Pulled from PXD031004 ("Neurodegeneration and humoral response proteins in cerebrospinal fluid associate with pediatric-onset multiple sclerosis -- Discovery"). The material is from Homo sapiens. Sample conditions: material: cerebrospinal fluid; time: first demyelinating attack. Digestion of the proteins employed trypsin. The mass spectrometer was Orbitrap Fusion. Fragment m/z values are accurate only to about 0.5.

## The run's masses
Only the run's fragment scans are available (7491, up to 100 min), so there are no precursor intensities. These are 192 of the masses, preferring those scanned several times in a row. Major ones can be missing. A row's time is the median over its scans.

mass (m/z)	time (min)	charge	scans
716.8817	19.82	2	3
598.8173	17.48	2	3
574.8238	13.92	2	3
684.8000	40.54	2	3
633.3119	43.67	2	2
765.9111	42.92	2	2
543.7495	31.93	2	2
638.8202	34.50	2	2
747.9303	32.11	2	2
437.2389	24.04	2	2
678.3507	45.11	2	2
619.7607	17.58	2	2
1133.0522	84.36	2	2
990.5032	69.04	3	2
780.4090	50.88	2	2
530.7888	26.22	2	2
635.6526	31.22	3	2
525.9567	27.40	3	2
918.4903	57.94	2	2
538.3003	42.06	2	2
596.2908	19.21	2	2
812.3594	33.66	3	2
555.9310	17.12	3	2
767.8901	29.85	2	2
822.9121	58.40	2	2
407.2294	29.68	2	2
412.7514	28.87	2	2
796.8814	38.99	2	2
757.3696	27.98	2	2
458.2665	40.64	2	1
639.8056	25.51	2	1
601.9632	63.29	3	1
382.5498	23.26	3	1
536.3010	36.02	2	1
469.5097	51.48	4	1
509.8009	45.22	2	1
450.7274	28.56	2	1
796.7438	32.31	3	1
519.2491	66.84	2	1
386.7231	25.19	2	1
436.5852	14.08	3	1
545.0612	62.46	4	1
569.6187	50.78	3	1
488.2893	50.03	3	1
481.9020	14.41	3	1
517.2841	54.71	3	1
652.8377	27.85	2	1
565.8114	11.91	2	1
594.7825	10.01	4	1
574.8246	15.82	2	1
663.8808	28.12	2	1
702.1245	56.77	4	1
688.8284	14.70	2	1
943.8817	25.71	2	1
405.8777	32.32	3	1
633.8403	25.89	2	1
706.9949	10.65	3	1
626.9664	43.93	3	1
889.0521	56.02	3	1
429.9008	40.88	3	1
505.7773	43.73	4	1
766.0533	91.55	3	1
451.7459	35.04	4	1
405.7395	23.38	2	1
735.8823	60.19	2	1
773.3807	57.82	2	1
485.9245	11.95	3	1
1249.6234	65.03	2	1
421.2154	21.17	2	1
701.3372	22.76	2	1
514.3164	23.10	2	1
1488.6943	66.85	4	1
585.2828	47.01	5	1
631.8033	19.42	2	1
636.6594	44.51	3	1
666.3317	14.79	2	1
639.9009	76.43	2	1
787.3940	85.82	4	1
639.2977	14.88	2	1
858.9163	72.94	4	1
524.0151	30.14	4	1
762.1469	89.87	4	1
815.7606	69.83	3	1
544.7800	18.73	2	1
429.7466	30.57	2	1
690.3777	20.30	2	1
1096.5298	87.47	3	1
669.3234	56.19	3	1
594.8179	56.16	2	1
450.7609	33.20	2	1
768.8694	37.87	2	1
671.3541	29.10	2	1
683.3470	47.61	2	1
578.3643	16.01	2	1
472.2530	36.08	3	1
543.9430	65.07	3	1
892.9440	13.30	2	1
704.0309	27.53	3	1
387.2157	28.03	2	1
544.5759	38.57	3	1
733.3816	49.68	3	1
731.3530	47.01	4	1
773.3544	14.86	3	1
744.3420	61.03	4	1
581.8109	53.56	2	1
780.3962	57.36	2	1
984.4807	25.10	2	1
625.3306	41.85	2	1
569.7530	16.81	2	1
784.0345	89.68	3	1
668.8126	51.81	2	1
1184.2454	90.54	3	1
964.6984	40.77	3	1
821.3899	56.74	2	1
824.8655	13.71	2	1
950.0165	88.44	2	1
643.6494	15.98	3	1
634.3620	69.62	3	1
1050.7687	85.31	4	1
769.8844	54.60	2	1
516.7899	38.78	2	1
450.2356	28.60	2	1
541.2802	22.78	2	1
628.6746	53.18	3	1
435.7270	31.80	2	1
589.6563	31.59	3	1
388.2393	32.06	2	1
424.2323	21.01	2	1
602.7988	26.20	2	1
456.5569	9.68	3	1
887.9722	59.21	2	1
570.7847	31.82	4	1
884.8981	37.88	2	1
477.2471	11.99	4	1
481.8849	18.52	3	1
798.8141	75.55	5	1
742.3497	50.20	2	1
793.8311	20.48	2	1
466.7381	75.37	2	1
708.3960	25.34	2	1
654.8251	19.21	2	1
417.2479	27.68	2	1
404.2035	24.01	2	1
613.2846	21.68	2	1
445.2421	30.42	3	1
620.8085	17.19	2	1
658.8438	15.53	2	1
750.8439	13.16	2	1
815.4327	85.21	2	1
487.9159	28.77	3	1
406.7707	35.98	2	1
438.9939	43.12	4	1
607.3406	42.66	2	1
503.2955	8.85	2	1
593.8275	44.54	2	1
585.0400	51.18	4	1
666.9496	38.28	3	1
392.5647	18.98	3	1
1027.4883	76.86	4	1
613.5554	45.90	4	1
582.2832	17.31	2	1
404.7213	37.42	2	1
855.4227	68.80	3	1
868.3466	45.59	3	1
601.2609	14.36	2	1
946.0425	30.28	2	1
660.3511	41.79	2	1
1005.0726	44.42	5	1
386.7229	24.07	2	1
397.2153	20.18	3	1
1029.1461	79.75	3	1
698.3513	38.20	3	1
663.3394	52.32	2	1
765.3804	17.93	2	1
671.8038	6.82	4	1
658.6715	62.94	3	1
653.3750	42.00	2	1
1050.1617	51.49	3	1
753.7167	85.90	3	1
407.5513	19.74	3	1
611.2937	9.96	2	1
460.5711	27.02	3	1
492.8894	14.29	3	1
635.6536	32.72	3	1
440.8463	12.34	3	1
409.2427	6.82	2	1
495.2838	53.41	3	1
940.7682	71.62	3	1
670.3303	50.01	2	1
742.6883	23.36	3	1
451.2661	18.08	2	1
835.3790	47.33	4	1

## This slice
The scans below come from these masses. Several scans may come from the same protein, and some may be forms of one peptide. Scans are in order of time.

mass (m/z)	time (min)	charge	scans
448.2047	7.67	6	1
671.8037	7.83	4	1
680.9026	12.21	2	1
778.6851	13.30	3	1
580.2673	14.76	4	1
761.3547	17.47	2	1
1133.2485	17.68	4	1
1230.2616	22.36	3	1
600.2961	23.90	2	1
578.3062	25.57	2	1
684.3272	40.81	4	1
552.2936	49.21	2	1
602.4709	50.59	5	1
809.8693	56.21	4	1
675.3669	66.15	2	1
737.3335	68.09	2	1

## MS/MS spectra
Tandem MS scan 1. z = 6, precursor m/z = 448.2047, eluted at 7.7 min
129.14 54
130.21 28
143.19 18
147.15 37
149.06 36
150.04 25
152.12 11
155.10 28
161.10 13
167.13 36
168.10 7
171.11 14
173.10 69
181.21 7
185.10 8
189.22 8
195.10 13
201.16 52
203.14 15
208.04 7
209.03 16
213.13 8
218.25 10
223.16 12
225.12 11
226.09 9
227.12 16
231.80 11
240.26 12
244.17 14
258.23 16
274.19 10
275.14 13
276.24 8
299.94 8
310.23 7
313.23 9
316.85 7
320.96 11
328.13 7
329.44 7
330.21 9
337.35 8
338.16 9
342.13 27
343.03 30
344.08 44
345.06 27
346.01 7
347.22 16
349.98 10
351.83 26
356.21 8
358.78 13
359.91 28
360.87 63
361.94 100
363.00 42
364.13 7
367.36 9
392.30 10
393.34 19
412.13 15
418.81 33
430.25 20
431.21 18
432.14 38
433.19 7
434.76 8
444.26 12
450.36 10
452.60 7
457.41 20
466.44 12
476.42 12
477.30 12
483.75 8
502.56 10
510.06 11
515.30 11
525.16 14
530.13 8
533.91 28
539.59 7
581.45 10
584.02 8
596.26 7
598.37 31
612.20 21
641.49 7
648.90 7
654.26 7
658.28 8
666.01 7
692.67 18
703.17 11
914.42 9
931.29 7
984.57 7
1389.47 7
Possible sequences:
#1 AEAEENEKETAVSTEDDSHHKAEK (confidence 99%)
Ions assigned:
- 129.14: y1-H2O
- 147.15: y1
- 173.10: a2
- 201.16: b2
- 244.17: a3
- 258.23: y2-H2O
- 330.21: y3-NH3
- 347.22: y3
- 418.81: y7²⁺
- 476.42: y8²⁺
- 530.13: b5
- 533.91: y9²⁺
- 598.37: y10²⁺
- 612.20: y5
- 648.90: y11²⁺
- 692.67: y12²⁺

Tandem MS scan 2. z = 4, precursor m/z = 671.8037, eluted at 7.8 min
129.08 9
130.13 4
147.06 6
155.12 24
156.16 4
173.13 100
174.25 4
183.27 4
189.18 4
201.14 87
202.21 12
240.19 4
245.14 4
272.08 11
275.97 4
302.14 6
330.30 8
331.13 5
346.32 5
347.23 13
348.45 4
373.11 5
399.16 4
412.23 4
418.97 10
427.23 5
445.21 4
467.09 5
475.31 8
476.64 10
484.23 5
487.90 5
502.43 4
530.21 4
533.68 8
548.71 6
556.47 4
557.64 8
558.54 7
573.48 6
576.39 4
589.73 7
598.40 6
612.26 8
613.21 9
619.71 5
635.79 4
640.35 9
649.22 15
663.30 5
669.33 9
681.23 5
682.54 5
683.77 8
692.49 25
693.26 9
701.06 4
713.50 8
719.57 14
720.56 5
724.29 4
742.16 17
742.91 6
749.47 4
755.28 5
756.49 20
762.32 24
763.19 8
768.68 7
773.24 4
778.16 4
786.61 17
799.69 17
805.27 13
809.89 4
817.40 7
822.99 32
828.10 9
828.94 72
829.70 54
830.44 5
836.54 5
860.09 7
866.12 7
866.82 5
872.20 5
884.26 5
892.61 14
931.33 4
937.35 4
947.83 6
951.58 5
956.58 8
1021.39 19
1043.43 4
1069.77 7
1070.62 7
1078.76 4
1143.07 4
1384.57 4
The same neutral mass as scan 1, in a different charge state and at about the same time. Recurring here: scan 1's y1, y3, y5, y7²⁺, y8²⁺, y9²⁺, y11²⁺ and y12²⁺.
Possible sequences:
#1 AEAEENEKETAVSTEDDSHHKAEK (confidence 99%)
Ions assigned:
- 129.08: y1-H2O
- 147.06: y1
- 173.13: a2
- 201.14: b2
- 272.08: b3
- 347.23: y3
- 418.97: y7²⁺
- 475.31: y4
- 476.64: y8²⁺
- 530.21: b5
- 533.68: y9²⁺
- 612.26: y5
- 649.22: y11²⁺
- 692.49: y12²⁺
- 742.16: y13²⁺
- 749.47: y6
- 755.28: b7-H2O
- 762.32: y20³⁺
- 773.24: b7
- 805.27: y21³⁺
- 809.89: b15²⁺
- 822.99: y22-H2O³⁺
- 828.10: y15²⁺
- 828.94: y22³⁺
- 836.54: y7
- 892.61: y16²⁺
- 951.58: y8
- 956.58: y17²⁺
- 1021.39: y18²⁺

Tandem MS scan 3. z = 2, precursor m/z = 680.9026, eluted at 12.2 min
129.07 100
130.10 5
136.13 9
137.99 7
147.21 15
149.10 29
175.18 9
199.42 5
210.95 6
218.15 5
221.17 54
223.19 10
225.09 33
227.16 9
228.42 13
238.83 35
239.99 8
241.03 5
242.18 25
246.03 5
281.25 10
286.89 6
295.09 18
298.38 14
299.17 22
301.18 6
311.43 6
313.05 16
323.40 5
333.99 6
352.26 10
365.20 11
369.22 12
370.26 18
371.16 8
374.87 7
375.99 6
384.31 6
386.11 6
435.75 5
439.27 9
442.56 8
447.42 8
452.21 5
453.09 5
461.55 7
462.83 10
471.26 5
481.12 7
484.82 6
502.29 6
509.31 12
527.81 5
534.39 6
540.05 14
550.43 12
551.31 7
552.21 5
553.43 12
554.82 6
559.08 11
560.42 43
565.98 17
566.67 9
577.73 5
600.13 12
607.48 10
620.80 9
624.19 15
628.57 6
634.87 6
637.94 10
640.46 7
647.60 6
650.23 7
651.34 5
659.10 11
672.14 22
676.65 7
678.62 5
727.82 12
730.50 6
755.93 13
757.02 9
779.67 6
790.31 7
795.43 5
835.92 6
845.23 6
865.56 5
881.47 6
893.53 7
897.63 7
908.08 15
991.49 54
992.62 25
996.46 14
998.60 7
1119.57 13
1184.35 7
Possible sequences:
#1 LKKPVDFETKR (confidence 95%)
Ions assigned:
- 175.18: y1
- 225.09: b2-NH3
- 242.18: b2
- 352.26: b3-H2O
- 370.26: b3
- 439.27: a4
- 560.42: y9²⁺
- 672.14: precursor-H2O²⁺
- 795.43: y6
- 991.49: y8
- 992.62: y8+i
- 1119.57: y9

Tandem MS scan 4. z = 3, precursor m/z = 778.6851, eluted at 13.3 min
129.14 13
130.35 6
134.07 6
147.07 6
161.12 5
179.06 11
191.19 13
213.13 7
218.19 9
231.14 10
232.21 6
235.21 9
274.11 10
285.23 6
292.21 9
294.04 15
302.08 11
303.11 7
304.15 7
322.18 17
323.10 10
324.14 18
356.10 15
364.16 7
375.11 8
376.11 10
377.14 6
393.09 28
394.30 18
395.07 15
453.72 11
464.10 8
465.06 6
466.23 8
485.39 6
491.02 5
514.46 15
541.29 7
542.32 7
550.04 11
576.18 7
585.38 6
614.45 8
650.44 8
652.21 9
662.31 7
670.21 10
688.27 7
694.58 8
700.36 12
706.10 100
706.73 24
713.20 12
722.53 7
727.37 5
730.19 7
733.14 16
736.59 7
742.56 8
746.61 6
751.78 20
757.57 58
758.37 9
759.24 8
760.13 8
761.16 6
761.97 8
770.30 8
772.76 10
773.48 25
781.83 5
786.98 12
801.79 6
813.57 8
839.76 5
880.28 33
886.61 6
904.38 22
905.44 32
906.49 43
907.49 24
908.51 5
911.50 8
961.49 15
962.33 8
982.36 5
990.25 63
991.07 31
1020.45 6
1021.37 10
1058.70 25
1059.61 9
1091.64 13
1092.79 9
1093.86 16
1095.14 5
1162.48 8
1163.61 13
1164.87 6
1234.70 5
Possible sequences:
#1 M(ox)AHGYGEESEEERGLEPGKGR (confidence 99%)
Ions assigned:
- 191.19: a2
- 322.18: y6²⁺
- 356.10: b3
- 485.39: y9²⁺
- 514.46: y5
- 550.04: y10²⁺
- 576.18: b5
- 614.45: y11²⁺
- 706.10: y19³⁺
- 722.53: y13²⁺
- 772.76: precursor-H2O³⁺
- 786.98: y14²⁺
- 813.57: y8
- 880.28: y16²⁺
- 961.49: y17²⁺
- 990.25: y18²⁺
- 1058.70: y19²⁺
- 1093.86: y20²⁺

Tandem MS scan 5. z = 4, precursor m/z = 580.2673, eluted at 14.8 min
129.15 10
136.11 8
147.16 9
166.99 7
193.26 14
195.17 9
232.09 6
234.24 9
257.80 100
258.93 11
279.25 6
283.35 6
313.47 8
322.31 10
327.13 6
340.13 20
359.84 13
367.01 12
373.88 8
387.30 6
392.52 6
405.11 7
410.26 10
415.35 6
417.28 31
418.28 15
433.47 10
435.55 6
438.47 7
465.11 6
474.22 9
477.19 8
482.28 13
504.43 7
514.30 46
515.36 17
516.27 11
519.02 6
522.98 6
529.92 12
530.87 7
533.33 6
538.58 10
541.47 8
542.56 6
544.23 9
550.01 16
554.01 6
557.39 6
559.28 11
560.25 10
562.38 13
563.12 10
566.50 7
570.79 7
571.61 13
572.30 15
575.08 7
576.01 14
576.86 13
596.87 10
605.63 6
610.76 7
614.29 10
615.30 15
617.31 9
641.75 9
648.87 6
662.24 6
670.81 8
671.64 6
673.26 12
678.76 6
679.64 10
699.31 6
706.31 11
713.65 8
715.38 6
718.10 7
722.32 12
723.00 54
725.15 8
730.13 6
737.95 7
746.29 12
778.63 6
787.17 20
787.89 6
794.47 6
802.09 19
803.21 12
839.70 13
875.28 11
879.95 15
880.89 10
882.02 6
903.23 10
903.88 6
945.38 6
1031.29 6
Against scan 4, the neutral mass is about 15.99 Da lighter. Shared peaks include scan 4's y5, y10²⁺, y11²⁺, y13²⁺, y14²⁺, y16²⁺ and y19³⁺. Shifted by that mass: that scan's b3 to 340.13.
Possible sequences:
#1 MAHGYGEESEEERGLEPGKGR (confidence 99%)
Ions assigned:
- 136.11: imm. Y
- 232.09: y2
- 257.80: y5²⁺
- 322.31: y6²⁺ or b3-H2O
- 340.13: b3
- 367.01: y10³⁺
- 417.28: y4
- 514.30: y5
- 515.36: y5+i
- 550.01: y10²⁺
- 576.01: precursor-H2O⁴⁺
- 610.76: b11²⁺
- 614.29: y11²⁺
- 617.31: b6
- 706.31: y19³⁺
- 722.32: y13²⁺
- 746.29: b7
- 787.17: y14²⁺
- 875.28: b8
- 879.95: y16²⁺
- 903.23: b16²⁺

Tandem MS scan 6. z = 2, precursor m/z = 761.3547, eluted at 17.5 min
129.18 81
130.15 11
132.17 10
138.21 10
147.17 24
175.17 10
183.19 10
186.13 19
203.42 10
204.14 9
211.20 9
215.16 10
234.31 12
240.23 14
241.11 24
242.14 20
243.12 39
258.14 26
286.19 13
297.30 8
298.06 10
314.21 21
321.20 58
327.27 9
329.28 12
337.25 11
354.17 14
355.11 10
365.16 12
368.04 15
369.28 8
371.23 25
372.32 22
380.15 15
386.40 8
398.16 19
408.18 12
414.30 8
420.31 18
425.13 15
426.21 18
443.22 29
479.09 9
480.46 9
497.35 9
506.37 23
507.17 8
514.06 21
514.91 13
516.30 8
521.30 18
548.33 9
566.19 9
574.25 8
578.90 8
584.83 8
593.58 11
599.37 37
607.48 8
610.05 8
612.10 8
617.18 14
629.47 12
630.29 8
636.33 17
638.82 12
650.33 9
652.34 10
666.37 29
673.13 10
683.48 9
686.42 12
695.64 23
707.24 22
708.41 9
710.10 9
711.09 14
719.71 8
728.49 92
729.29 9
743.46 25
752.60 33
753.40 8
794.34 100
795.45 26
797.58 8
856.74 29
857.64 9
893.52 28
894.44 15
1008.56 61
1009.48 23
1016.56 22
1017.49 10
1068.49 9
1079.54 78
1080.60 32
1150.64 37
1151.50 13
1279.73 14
Possible sequences:
#1 EMFLMAAMGPPGGGR (confidence 90%)
Ions assigned:
- 175.17: y1
- 215.16: y2-NH3
- 243.12: b2-H2O
- 380.15: a3
- 408.18: b3
- 426.21: y5-NH3
- 443.22: y5
- 521.30: b4
- 652.34: b5
- 728.49: y8
- 729.29: y8+i
- 752.60: precursor-H2O²⁺
- 794.34: b7
- 795.45: b7+i
- 1079.54: b10
- 1080.60: b10+i

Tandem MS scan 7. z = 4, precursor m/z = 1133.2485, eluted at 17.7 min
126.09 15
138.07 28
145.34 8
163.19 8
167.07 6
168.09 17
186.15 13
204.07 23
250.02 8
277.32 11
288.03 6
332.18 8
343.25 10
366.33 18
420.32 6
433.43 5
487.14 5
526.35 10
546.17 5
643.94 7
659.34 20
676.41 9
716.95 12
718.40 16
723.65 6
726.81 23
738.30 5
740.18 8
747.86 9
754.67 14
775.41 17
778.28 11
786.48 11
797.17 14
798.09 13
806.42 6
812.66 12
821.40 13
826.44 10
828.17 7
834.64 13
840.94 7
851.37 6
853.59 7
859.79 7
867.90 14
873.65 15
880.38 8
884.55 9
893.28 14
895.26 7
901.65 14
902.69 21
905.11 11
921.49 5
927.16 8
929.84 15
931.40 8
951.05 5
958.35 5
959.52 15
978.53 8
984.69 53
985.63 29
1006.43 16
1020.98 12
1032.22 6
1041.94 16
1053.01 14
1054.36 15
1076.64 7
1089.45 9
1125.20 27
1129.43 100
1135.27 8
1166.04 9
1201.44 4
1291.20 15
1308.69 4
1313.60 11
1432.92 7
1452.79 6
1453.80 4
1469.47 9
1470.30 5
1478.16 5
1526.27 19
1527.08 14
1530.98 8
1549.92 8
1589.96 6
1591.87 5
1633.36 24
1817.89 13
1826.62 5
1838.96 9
Possible sequences:
#1 HSQGLRDQGNQEQDPNISNGEEEEEKEPGEVGTHNDNQER (confidence 90%)
Ions assigned:
- 546.17: y4
- 726.81: y13²⁺
- 740.18: b13²⁺
- 775.41: y6
- 959.52: b17²⁺
- 984.69: y17²⁺
- 1469.47: y26²⁺
- 1838.96: y16

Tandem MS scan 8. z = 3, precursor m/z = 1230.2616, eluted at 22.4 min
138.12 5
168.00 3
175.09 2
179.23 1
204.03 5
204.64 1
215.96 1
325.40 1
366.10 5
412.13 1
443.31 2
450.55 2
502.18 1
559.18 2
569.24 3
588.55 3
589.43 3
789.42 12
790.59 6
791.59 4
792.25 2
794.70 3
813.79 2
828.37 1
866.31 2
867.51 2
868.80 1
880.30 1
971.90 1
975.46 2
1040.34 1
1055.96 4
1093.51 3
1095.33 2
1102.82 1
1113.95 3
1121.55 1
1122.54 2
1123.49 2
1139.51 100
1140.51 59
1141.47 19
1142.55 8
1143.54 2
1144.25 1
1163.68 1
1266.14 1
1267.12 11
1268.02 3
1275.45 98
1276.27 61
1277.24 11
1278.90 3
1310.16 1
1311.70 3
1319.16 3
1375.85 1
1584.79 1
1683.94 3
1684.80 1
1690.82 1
Possible sequences:
#1 EMMETLIAYGANVNC(cam)AVSSTGNTPLKLAVC(cam)TASSK (confidence 60%)
Ions assigned:
- 589.43: y11²⁺
- 789.42: y23³⁺
- 1139.51: b10
- 1140.51: b10+i
- 1267.12: y25-NH3²⁺ or y25-H2O²⁺
- 1275.45: y25²⁺

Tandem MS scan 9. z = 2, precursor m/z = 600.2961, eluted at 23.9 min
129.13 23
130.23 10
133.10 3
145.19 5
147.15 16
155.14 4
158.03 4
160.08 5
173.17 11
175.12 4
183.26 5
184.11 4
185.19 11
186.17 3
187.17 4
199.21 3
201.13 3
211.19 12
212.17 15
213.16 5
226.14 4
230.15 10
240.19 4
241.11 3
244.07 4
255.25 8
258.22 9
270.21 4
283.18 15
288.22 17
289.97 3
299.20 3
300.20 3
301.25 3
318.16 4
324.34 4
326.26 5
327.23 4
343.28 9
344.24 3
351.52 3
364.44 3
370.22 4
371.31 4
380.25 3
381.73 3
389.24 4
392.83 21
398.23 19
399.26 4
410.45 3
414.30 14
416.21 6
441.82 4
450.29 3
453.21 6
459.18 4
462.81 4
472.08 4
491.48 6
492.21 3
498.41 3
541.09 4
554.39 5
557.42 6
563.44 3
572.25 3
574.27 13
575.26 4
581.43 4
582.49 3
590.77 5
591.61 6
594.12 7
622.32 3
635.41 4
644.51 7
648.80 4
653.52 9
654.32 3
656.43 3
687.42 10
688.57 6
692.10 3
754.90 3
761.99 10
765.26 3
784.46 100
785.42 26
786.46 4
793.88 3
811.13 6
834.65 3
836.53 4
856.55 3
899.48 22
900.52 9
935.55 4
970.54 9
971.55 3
Possible sequences:
#1 GATADPLC(cam)APAR (confidence 99%)
Ions assigned:
- 129.13: b2
- 175.12: y1
- 212.17: b3-H2O
- 230.15: b3
- 283.18: b4-H2O
- 326.26: y3-NH3
- 343.28: y3
- 392.83: y7²⁺
- 398.23: b5-H2O
- 399.26: b5-H2O+i
- 414.30: y4
- 416.21: b5
- 574.27: y5
- 575.26: y5+i
- 687.42: y6
- 784.46: y7
- 785.42: y7+i
- 899.48: y8
- 900.52: y8+i
- 970.54: y9
- 971.55: y9+i

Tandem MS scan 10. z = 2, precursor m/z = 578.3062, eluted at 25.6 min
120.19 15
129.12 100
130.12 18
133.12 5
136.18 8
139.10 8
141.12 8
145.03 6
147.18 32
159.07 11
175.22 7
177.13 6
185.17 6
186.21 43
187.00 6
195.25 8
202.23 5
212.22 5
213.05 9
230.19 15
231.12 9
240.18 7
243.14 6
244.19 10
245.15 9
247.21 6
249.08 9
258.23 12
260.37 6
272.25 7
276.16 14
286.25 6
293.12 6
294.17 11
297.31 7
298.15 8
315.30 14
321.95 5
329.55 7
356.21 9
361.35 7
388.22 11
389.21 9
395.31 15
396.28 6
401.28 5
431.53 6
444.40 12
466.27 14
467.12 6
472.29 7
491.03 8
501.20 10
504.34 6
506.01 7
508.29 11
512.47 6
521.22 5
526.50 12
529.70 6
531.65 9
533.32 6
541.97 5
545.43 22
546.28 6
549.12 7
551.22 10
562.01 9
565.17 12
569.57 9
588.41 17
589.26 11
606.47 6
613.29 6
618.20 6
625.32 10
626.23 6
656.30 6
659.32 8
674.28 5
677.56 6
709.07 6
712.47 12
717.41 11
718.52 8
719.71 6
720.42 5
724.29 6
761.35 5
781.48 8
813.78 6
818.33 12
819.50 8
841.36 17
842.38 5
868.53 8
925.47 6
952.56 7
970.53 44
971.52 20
Possible sequences:
#1 GKEEFVATFK (confidence 99%)
Ions assigned:
- 120.19: imm. F
- 129.12: y1-H2O
- 147.18: y1
- 186.21: b2
- 276.16: y2-H2O
- 294.17: y2
- 297.31: b3-H2O
- 298.15: b3-NH3
- 315.30: b3
- 395.31: y3
- 444.40: b4
- 466.27: y4
- 565.17: y5
- 569.57: precursor-H2O²⁺
- 712.47: y6
- 761.35: b7
- 841.36: y7
- 842.38: y7+i
- 952.56: y8-H2O
- 970.53: y8
- 971.52: y8+i

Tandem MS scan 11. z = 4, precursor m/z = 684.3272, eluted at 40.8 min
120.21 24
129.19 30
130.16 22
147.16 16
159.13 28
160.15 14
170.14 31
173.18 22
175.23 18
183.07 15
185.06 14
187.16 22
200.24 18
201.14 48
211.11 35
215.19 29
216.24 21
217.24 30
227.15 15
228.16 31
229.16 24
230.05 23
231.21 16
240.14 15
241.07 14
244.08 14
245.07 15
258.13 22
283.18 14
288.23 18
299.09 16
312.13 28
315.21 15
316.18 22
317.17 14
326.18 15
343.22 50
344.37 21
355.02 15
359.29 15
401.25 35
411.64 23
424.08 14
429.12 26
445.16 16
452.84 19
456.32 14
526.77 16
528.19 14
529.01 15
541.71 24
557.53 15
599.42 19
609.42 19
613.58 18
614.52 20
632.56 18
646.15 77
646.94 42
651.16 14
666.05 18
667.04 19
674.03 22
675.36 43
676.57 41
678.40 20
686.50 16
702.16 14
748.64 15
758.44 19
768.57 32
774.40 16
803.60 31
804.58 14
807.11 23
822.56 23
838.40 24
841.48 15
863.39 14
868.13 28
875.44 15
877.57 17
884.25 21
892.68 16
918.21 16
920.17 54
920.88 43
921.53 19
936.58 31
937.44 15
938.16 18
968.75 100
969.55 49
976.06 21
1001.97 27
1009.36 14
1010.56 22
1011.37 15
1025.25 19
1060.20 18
Possible sequences:
#1 VQDINDNPPEFLHETYHANVPER (confidence 99%)
Ions assigned:
- 120.21: imm. F
- 175.23: y1
- 200.24: a2
- 201.14: y3²⁺
- 211.11: b2-NH3
- 228.16: b2
- 315.21: a3
- 343.22: b3
- 401.25: y3
- 456.32: b4
- 614.52: y5
- 646.15: y16³⁺
- 807.11: y13²⁺
- 822.56: y7
- 875.44: b15²⁺
- 920.17: y15²⁺
- 968.75: y16²⁺

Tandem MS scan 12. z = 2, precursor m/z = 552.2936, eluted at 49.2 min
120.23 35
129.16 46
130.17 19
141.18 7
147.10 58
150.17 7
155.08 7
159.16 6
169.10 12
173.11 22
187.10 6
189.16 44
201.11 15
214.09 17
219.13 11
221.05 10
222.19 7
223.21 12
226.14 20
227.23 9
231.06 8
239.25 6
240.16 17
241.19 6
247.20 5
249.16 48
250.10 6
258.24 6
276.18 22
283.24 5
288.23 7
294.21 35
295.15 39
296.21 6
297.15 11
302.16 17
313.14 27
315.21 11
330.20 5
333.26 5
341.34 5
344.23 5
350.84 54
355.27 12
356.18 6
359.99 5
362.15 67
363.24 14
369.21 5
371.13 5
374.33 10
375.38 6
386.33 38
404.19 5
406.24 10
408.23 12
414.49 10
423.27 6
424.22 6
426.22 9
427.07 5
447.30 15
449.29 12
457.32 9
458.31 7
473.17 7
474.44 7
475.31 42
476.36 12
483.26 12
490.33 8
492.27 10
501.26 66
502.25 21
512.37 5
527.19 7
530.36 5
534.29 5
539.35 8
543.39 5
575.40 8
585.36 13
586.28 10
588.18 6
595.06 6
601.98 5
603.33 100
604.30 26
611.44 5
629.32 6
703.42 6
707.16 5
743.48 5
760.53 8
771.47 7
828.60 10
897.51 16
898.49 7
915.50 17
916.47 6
Possible sequences:
#1 RKTDQAQEK (confidence 99%)
Ions assigned:
- 129.16: a1
- 147.10: y1
- 258.24: y2-H2O
- 276.18: y2
- 302.16: y5²⁺
- 315.21: b5²⁺
- 350.84: b6²⁺ or y6-H2O²⁺
- 369.21: b3-NH3
- 386.33: b3
- 404.19: y3
- 475.31: y4
- 476.36: y4+i
- 483.26: b4-H2O
- 501.26: b4
- 502.25: b4+i
- 585.36: y5-H2O
- 603.33: y5
- 604.30: y5+i
- 611.44: b5-H2O
- 629.32: b5
- 828.60: b7

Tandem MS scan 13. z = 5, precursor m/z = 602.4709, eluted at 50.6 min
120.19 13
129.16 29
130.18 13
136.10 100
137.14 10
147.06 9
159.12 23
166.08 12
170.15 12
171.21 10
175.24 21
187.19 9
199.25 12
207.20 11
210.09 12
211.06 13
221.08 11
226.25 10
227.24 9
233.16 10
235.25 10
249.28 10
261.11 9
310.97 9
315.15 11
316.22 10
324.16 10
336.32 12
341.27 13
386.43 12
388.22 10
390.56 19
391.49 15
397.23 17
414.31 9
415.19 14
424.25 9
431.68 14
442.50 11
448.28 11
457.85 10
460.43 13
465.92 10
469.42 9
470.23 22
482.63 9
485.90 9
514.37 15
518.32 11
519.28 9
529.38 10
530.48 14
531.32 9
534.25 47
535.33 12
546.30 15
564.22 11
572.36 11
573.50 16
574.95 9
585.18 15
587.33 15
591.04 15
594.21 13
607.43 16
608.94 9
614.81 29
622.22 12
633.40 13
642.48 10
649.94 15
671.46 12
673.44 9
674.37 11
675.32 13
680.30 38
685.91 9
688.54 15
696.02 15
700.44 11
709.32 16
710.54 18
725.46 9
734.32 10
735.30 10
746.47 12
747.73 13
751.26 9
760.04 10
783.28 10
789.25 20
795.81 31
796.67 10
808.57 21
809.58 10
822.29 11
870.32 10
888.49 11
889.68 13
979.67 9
Possible sequences:
#1 NYHMYVYPVHWQFSELDQHPM(ox)DR (confidence 99%)
Ions assigned:
- 120.19: imm. F
- 136.10: imm. Y
- 159.12: imm. W
- 175.24: y1
- 397.23: b3-H2O
- 415.19: b3
- 534.25: y4
- 535.33: y4+i
- 546.30: b4
- 671.46: y5
- 680.30: y16³⁺
- 696.02: y11²⁺
- 709.32: b5
- 760.04: y12²⁺

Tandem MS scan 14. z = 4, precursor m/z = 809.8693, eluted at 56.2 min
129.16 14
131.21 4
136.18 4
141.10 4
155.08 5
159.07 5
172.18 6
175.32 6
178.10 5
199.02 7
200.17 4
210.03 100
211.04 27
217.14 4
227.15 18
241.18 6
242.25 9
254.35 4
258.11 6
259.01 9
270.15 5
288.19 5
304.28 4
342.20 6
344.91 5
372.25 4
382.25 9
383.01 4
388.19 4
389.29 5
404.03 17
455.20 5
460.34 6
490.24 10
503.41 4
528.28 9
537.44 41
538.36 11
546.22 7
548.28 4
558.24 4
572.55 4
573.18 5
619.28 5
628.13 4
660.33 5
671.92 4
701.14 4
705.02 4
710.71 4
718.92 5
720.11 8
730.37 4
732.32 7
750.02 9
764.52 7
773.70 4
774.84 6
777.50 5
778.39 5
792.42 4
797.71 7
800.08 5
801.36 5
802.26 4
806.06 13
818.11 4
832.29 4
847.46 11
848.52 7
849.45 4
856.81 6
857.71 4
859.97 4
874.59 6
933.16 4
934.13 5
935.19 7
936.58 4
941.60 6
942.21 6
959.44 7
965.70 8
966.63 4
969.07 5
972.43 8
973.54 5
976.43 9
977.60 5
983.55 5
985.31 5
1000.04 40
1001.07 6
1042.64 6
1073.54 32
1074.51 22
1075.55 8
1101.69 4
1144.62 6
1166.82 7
Possible sequences:
#1 ASEEEPEYGEEIKGYPGVQAPEDLEWER (confidence 99%)
Ions assigned:
- 136.18: imm. Y
- 288.19: b3
- 304.28: y2
- 490.24: y3
- 528.28: b5-H2O
- 537.44: y8²⁺
- 546.22: b5
- 619.28: y4
- 732.32: y5
- 847.46: y6
- 848.52: y6+i
- 976.43: y7
- 977.60: y7+i
- 1073.54: y8
- 1074.51: y8+i
- 1144.62: y9

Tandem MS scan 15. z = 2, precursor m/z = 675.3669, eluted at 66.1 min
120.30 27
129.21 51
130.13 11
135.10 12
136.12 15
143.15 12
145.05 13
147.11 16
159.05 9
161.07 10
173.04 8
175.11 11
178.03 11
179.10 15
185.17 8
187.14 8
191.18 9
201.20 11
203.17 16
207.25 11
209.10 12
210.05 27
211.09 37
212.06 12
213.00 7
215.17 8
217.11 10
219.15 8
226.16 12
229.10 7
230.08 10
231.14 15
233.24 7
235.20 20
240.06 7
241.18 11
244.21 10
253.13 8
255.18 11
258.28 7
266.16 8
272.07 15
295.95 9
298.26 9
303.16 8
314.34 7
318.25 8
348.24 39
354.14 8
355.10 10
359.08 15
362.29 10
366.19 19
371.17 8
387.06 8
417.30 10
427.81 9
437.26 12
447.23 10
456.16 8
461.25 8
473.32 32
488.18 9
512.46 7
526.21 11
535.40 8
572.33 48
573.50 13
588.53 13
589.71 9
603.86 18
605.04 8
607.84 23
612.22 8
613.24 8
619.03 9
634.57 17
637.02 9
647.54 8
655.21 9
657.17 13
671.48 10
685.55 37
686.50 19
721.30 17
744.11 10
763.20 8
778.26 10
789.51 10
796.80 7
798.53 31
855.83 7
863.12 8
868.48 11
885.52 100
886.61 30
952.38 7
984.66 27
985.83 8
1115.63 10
Possible sequences:
#1 FSMVSLLVNSPR (confidence 99%)
Ions assigned:
- 175.11: y1
- 207.25: a2
- 217.11: b2-H2O
- 235.20: b2
- 255.18: y2-NH3
- 272.07: y2
- 348.24: b3-H2O
- 366.19: b3
- 437.26: a4
- 447.23: b4-H2O
- 456.16: y4-NH3
- 473.32: y4
- 572.33: y5
- 573.50: y5+i
- 685.55: y6
- 686.50: y6+i
- 798.53: y7
- 868.48: y8-NH3
- 885.52: y8
- 886.61: y8+i
- 984.66: y9
- 985.83: y9+i
- 1115.63: y10

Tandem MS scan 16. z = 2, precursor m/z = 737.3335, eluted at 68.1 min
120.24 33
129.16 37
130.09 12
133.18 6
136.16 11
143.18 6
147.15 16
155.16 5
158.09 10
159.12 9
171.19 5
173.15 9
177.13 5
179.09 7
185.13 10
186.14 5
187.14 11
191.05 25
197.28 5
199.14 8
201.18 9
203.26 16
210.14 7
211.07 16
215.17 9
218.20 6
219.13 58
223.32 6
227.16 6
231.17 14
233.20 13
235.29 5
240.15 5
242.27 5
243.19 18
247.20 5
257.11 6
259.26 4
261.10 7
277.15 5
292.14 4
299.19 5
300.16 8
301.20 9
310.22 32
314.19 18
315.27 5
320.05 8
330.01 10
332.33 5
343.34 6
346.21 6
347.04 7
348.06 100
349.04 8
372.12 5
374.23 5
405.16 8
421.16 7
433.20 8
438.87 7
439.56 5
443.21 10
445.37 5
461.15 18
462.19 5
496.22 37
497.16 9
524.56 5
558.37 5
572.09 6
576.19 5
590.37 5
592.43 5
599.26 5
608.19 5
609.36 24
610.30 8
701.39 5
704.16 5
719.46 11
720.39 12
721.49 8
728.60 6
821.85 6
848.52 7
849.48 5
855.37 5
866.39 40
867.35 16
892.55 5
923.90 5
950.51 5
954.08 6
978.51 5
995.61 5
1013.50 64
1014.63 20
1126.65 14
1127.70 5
Possible sequences:
#1 MESIEKMESDFK (confidence 98%)
Ions assigned:
- 120.24: imm. F
- 129.16: y1-H2O
- 147.15: y1
- 233.20: a2
- 243.19: b2-H2O
- 261.10: b2
- 277.15: y2-NH3
- 320.05: a3
- 348.06: b3
- 433.20: a4
- 443.21: b4-H2O
- 461.15: b4
- 462.19: b4+i
- 496.22: y4
- 497.16: y4+i
- 590.37: b5
- 701.39: b6-NH3
- 978.51: b8
- 1013.50: y8
- 1014.63: y8+i
- 1126.65: y9
- 1127.70: y9+i

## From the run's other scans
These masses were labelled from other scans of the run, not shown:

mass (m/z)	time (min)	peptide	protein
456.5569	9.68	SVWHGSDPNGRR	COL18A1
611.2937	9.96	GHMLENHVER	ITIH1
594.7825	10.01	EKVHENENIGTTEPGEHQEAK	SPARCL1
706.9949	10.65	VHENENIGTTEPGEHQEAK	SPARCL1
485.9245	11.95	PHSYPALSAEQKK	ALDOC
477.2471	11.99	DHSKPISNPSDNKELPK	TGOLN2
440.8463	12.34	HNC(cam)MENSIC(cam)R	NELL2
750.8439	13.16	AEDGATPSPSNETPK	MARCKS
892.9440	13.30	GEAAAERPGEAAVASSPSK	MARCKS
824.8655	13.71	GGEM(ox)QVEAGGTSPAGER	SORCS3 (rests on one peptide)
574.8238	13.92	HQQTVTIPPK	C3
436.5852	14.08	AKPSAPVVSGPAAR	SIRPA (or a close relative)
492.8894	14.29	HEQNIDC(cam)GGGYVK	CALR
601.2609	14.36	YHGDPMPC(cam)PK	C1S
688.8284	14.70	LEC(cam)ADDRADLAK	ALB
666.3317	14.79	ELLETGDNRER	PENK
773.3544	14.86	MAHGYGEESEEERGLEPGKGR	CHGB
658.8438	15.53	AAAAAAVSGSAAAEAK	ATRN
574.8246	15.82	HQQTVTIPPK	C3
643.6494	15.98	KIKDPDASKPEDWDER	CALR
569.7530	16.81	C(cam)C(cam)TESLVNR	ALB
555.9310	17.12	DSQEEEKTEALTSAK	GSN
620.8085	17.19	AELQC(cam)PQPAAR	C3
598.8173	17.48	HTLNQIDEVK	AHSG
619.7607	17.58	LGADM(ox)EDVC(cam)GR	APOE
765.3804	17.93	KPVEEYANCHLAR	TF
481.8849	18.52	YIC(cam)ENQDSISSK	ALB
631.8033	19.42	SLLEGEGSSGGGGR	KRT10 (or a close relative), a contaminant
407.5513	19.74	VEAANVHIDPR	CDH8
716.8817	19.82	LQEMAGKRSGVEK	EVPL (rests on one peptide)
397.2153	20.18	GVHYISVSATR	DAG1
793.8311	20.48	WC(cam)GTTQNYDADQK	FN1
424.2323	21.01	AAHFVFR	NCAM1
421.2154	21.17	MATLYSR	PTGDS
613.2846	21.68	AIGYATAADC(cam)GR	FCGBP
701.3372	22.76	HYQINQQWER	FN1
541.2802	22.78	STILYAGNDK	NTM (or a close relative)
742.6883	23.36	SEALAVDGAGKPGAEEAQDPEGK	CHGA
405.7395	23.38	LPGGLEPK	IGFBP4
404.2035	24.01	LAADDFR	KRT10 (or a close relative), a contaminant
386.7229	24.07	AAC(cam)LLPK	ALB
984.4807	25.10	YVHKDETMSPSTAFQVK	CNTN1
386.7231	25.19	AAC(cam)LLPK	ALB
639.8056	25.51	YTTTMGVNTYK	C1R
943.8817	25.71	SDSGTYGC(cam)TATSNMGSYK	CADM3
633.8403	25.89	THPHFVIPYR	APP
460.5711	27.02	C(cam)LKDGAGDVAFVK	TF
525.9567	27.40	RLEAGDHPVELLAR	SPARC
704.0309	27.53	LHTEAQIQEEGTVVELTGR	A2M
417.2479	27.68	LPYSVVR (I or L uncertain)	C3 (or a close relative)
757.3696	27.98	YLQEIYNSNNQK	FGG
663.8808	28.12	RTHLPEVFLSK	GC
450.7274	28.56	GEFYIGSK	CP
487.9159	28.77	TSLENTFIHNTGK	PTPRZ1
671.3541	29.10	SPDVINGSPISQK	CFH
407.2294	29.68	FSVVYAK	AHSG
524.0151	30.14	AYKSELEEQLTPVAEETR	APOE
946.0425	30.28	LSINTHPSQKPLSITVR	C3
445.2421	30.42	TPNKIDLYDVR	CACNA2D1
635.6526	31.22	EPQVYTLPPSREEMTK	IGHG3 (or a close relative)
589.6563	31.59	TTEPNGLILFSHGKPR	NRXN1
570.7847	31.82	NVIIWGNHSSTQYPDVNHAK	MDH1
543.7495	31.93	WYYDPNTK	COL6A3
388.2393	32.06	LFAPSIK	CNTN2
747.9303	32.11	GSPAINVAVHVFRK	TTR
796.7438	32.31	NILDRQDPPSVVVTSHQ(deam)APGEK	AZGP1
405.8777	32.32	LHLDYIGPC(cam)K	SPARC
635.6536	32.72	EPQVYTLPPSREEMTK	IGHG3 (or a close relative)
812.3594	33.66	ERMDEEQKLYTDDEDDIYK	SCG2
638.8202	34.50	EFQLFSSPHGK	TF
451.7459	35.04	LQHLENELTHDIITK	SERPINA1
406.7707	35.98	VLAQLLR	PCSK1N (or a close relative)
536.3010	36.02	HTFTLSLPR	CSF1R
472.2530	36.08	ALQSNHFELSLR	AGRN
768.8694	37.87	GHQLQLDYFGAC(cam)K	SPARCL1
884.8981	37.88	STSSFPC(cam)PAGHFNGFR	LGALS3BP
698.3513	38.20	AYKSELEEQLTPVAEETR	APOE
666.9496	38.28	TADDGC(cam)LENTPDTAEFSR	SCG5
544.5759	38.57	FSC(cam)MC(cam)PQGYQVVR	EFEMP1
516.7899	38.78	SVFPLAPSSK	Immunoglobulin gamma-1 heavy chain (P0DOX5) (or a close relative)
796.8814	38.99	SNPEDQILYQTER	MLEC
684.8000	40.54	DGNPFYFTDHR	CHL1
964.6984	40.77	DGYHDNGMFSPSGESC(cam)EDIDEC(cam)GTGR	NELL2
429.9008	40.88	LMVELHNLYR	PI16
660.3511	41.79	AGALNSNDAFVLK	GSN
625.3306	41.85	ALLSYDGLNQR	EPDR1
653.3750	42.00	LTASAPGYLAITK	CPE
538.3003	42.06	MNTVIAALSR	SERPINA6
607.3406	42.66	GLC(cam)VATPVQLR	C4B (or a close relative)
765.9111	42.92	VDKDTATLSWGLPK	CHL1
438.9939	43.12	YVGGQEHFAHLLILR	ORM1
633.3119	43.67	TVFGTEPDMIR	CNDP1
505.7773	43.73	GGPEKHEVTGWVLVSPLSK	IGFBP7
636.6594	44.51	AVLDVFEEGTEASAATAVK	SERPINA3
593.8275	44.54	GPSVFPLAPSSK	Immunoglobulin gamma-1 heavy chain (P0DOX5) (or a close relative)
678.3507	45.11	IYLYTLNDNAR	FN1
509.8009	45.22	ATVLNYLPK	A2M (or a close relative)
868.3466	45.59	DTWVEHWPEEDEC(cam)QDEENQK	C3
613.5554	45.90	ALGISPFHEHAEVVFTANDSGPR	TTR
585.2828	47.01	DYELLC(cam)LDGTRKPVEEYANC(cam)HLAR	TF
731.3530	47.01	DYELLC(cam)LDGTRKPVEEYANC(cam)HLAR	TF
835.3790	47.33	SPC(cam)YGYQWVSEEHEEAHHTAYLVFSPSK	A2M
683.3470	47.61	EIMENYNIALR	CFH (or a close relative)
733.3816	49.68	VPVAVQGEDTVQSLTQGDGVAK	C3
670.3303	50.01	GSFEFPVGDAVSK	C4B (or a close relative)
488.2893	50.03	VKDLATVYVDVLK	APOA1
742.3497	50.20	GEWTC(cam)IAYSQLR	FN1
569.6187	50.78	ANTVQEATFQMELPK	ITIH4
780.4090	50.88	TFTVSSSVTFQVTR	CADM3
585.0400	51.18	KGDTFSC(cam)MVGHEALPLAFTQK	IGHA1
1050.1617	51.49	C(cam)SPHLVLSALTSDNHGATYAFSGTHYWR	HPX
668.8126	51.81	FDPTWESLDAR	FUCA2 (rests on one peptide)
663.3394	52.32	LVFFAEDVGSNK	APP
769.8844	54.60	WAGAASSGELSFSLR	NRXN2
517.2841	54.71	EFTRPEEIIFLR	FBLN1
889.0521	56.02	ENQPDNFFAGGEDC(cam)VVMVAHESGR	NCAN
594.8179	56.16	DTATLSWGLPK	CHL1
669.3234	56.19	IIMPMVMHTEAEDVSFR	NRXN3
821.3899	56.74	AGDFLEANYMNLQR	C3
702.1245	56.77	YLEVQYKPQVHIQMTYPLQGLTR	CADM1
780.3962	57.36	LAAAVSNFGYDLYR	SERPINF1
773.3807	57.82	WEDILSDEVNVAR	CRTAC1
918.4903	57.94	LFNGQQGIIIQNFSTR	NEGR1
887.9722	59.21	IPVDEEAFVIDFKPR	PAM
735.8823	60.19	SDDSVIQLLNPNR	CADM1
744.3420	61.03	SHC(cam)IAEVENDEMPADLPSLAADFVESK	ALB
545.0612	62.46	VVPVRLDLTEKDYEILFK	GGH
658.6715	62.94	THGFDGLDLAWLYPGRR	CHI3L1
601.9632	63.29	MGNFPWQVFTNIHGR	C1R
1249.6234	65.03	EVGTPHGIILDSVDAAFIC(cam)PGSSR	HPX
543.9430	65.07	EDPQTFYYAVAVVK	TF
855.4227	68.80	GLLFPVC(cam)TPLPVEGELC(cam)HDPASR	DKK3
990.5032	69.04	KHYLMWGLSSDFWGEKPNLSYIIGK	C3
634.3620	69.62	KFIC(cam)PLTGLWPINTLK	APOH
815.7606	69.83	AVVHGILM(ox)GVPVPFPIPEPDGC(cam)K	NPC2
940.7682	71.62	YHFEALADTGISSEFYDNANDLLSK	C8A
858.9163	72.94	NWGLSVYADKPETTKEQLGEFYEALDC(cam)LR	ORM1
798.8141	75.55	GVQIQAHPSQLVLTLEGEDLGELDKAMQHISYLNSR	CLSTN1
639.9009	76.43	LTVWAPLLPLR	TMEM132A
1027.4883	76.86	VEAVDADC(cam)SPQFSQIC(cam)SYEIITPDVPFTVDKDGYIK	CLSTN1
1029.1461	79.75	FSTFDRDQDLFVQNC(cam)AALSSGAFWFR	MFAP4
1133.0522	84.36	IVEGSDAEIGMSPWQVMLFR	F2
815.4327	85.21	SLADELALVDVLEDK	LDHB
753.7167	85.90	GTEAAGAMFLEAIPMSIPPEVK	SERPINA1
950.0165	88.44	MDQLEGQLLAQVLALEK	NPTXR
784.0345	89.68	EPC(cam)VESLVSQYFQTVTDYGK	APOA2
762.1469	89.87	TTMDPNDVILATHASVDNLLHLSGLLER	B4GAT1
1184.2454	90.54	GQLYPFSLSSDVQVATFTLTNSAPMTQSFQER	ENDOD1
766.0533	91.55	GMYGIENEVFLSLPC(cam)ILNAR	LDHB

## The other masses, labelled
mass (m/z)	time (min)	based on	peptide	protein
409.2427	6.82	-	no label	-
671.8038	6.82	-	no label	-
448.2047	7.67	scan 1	AEAEENEKETAVSTEDDSHHKAEK	SPARCL1
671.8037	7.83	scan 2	AEAEENEKETAVSTEDDSHHKAEK	SPARCL1
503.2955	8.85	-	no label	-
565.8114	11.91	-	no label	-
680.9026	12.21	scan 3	LKKPVDFETKR	CDH11
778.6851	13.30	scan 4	M(ox)AHGYGEESEEERGLEPGKGR	CHGB
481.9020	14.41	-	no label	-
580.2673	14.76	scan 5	MAHGYGEESEEERGLEPGKGR	CHGB
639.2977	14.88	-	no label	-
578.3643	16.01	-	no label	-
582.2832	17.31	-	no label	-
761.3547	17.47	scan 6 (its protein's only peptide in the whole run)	EMFLMAAMGPPGGGR	DNAH2 (rests on one peptide)
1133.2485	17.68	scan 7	HSQGLRDQGNQEQDPNISNGEEEEEKEPGEVGTHNDNQER	SPARCL1
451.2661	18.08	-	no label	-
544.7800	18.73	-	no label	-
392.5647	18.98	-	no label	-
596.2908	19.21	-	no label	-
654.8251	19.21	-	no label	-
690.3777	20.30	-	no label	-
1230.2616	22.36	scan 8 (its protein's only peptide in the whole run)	EMMETLIAYGANVNC(cam)AVSSTGNTPLKLAVC(cam)TASSK (uncertain)	ANKRD61, if the peptide is right (rests on one peptide)
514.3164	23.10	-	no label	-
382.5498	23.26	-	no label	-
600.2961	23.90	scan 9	GATADPLC(cam)APAR	NRXN2
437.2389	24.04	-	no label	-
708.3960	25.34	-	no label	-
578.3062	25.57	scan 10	GKEEFVATFK	NRXN2
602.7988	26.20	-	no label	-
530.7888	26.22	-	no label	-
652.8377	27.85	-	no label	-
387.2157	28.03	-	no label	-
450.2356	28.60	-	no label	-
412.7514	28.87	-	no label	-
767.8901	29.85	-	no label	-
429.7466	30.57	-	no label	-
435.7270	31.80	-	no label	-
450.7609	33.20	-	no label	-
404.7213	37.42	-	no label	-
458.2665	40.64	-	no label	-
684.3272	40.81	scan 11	VQDINDNPPEFLHETYHANVPER	CDH11
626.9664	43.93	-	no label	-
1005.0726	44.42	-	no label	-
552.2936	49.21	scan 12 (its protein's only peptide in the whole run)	RKTDQAQEK	CEFIP (rests on one peptide)
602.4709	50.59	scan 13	NYHMYVYPVHWQFSELDQHPM(ox)DR	SPARCL1
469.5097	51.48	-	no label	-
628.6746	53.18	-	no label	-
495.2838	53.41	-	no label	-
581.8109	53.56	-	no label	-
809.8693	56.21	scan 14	ASEEEPEYGEEIKGYPGVQAPEDLEWER	CHGB
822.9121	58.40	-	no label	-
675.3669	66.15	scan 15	FSMVSLLVNSPR	MAN2A2
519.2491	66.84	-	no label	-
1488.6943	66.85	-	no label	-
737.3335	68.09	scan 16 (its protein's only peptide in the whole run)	MESIEKMESDFK	TUBGCP5 (rests on one peptide)
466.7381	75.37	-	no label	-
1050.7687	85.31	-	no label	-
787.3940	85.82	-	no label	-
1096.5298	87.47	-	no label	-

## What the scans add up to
- Scans 1, 2, 7 and 13: 3 peptides of SPARC-like protein 1 (SPARCL1, Q14515). These scans cover residues 47-70, 181-220 and 584-606 of its 664 residues.
- Scans 3 and 11: 2 peptides of Cadherin-11 (CDH11, P55287). These scans cover residues 149-171 and 331-341 of its 796 residues.
- Scans 4, 5 and 14: 2 peptides of Secretogranin-1 (CHGB, P05060). These scans cover residues 334-361 and 397-417 of its 677 residues.
- Scans 9 and 10: 2 peptides of Neurexin-2 (NRXN2, Q9P2S2). These scans cover residues 199-210 and 284-293 of its 1712 residues.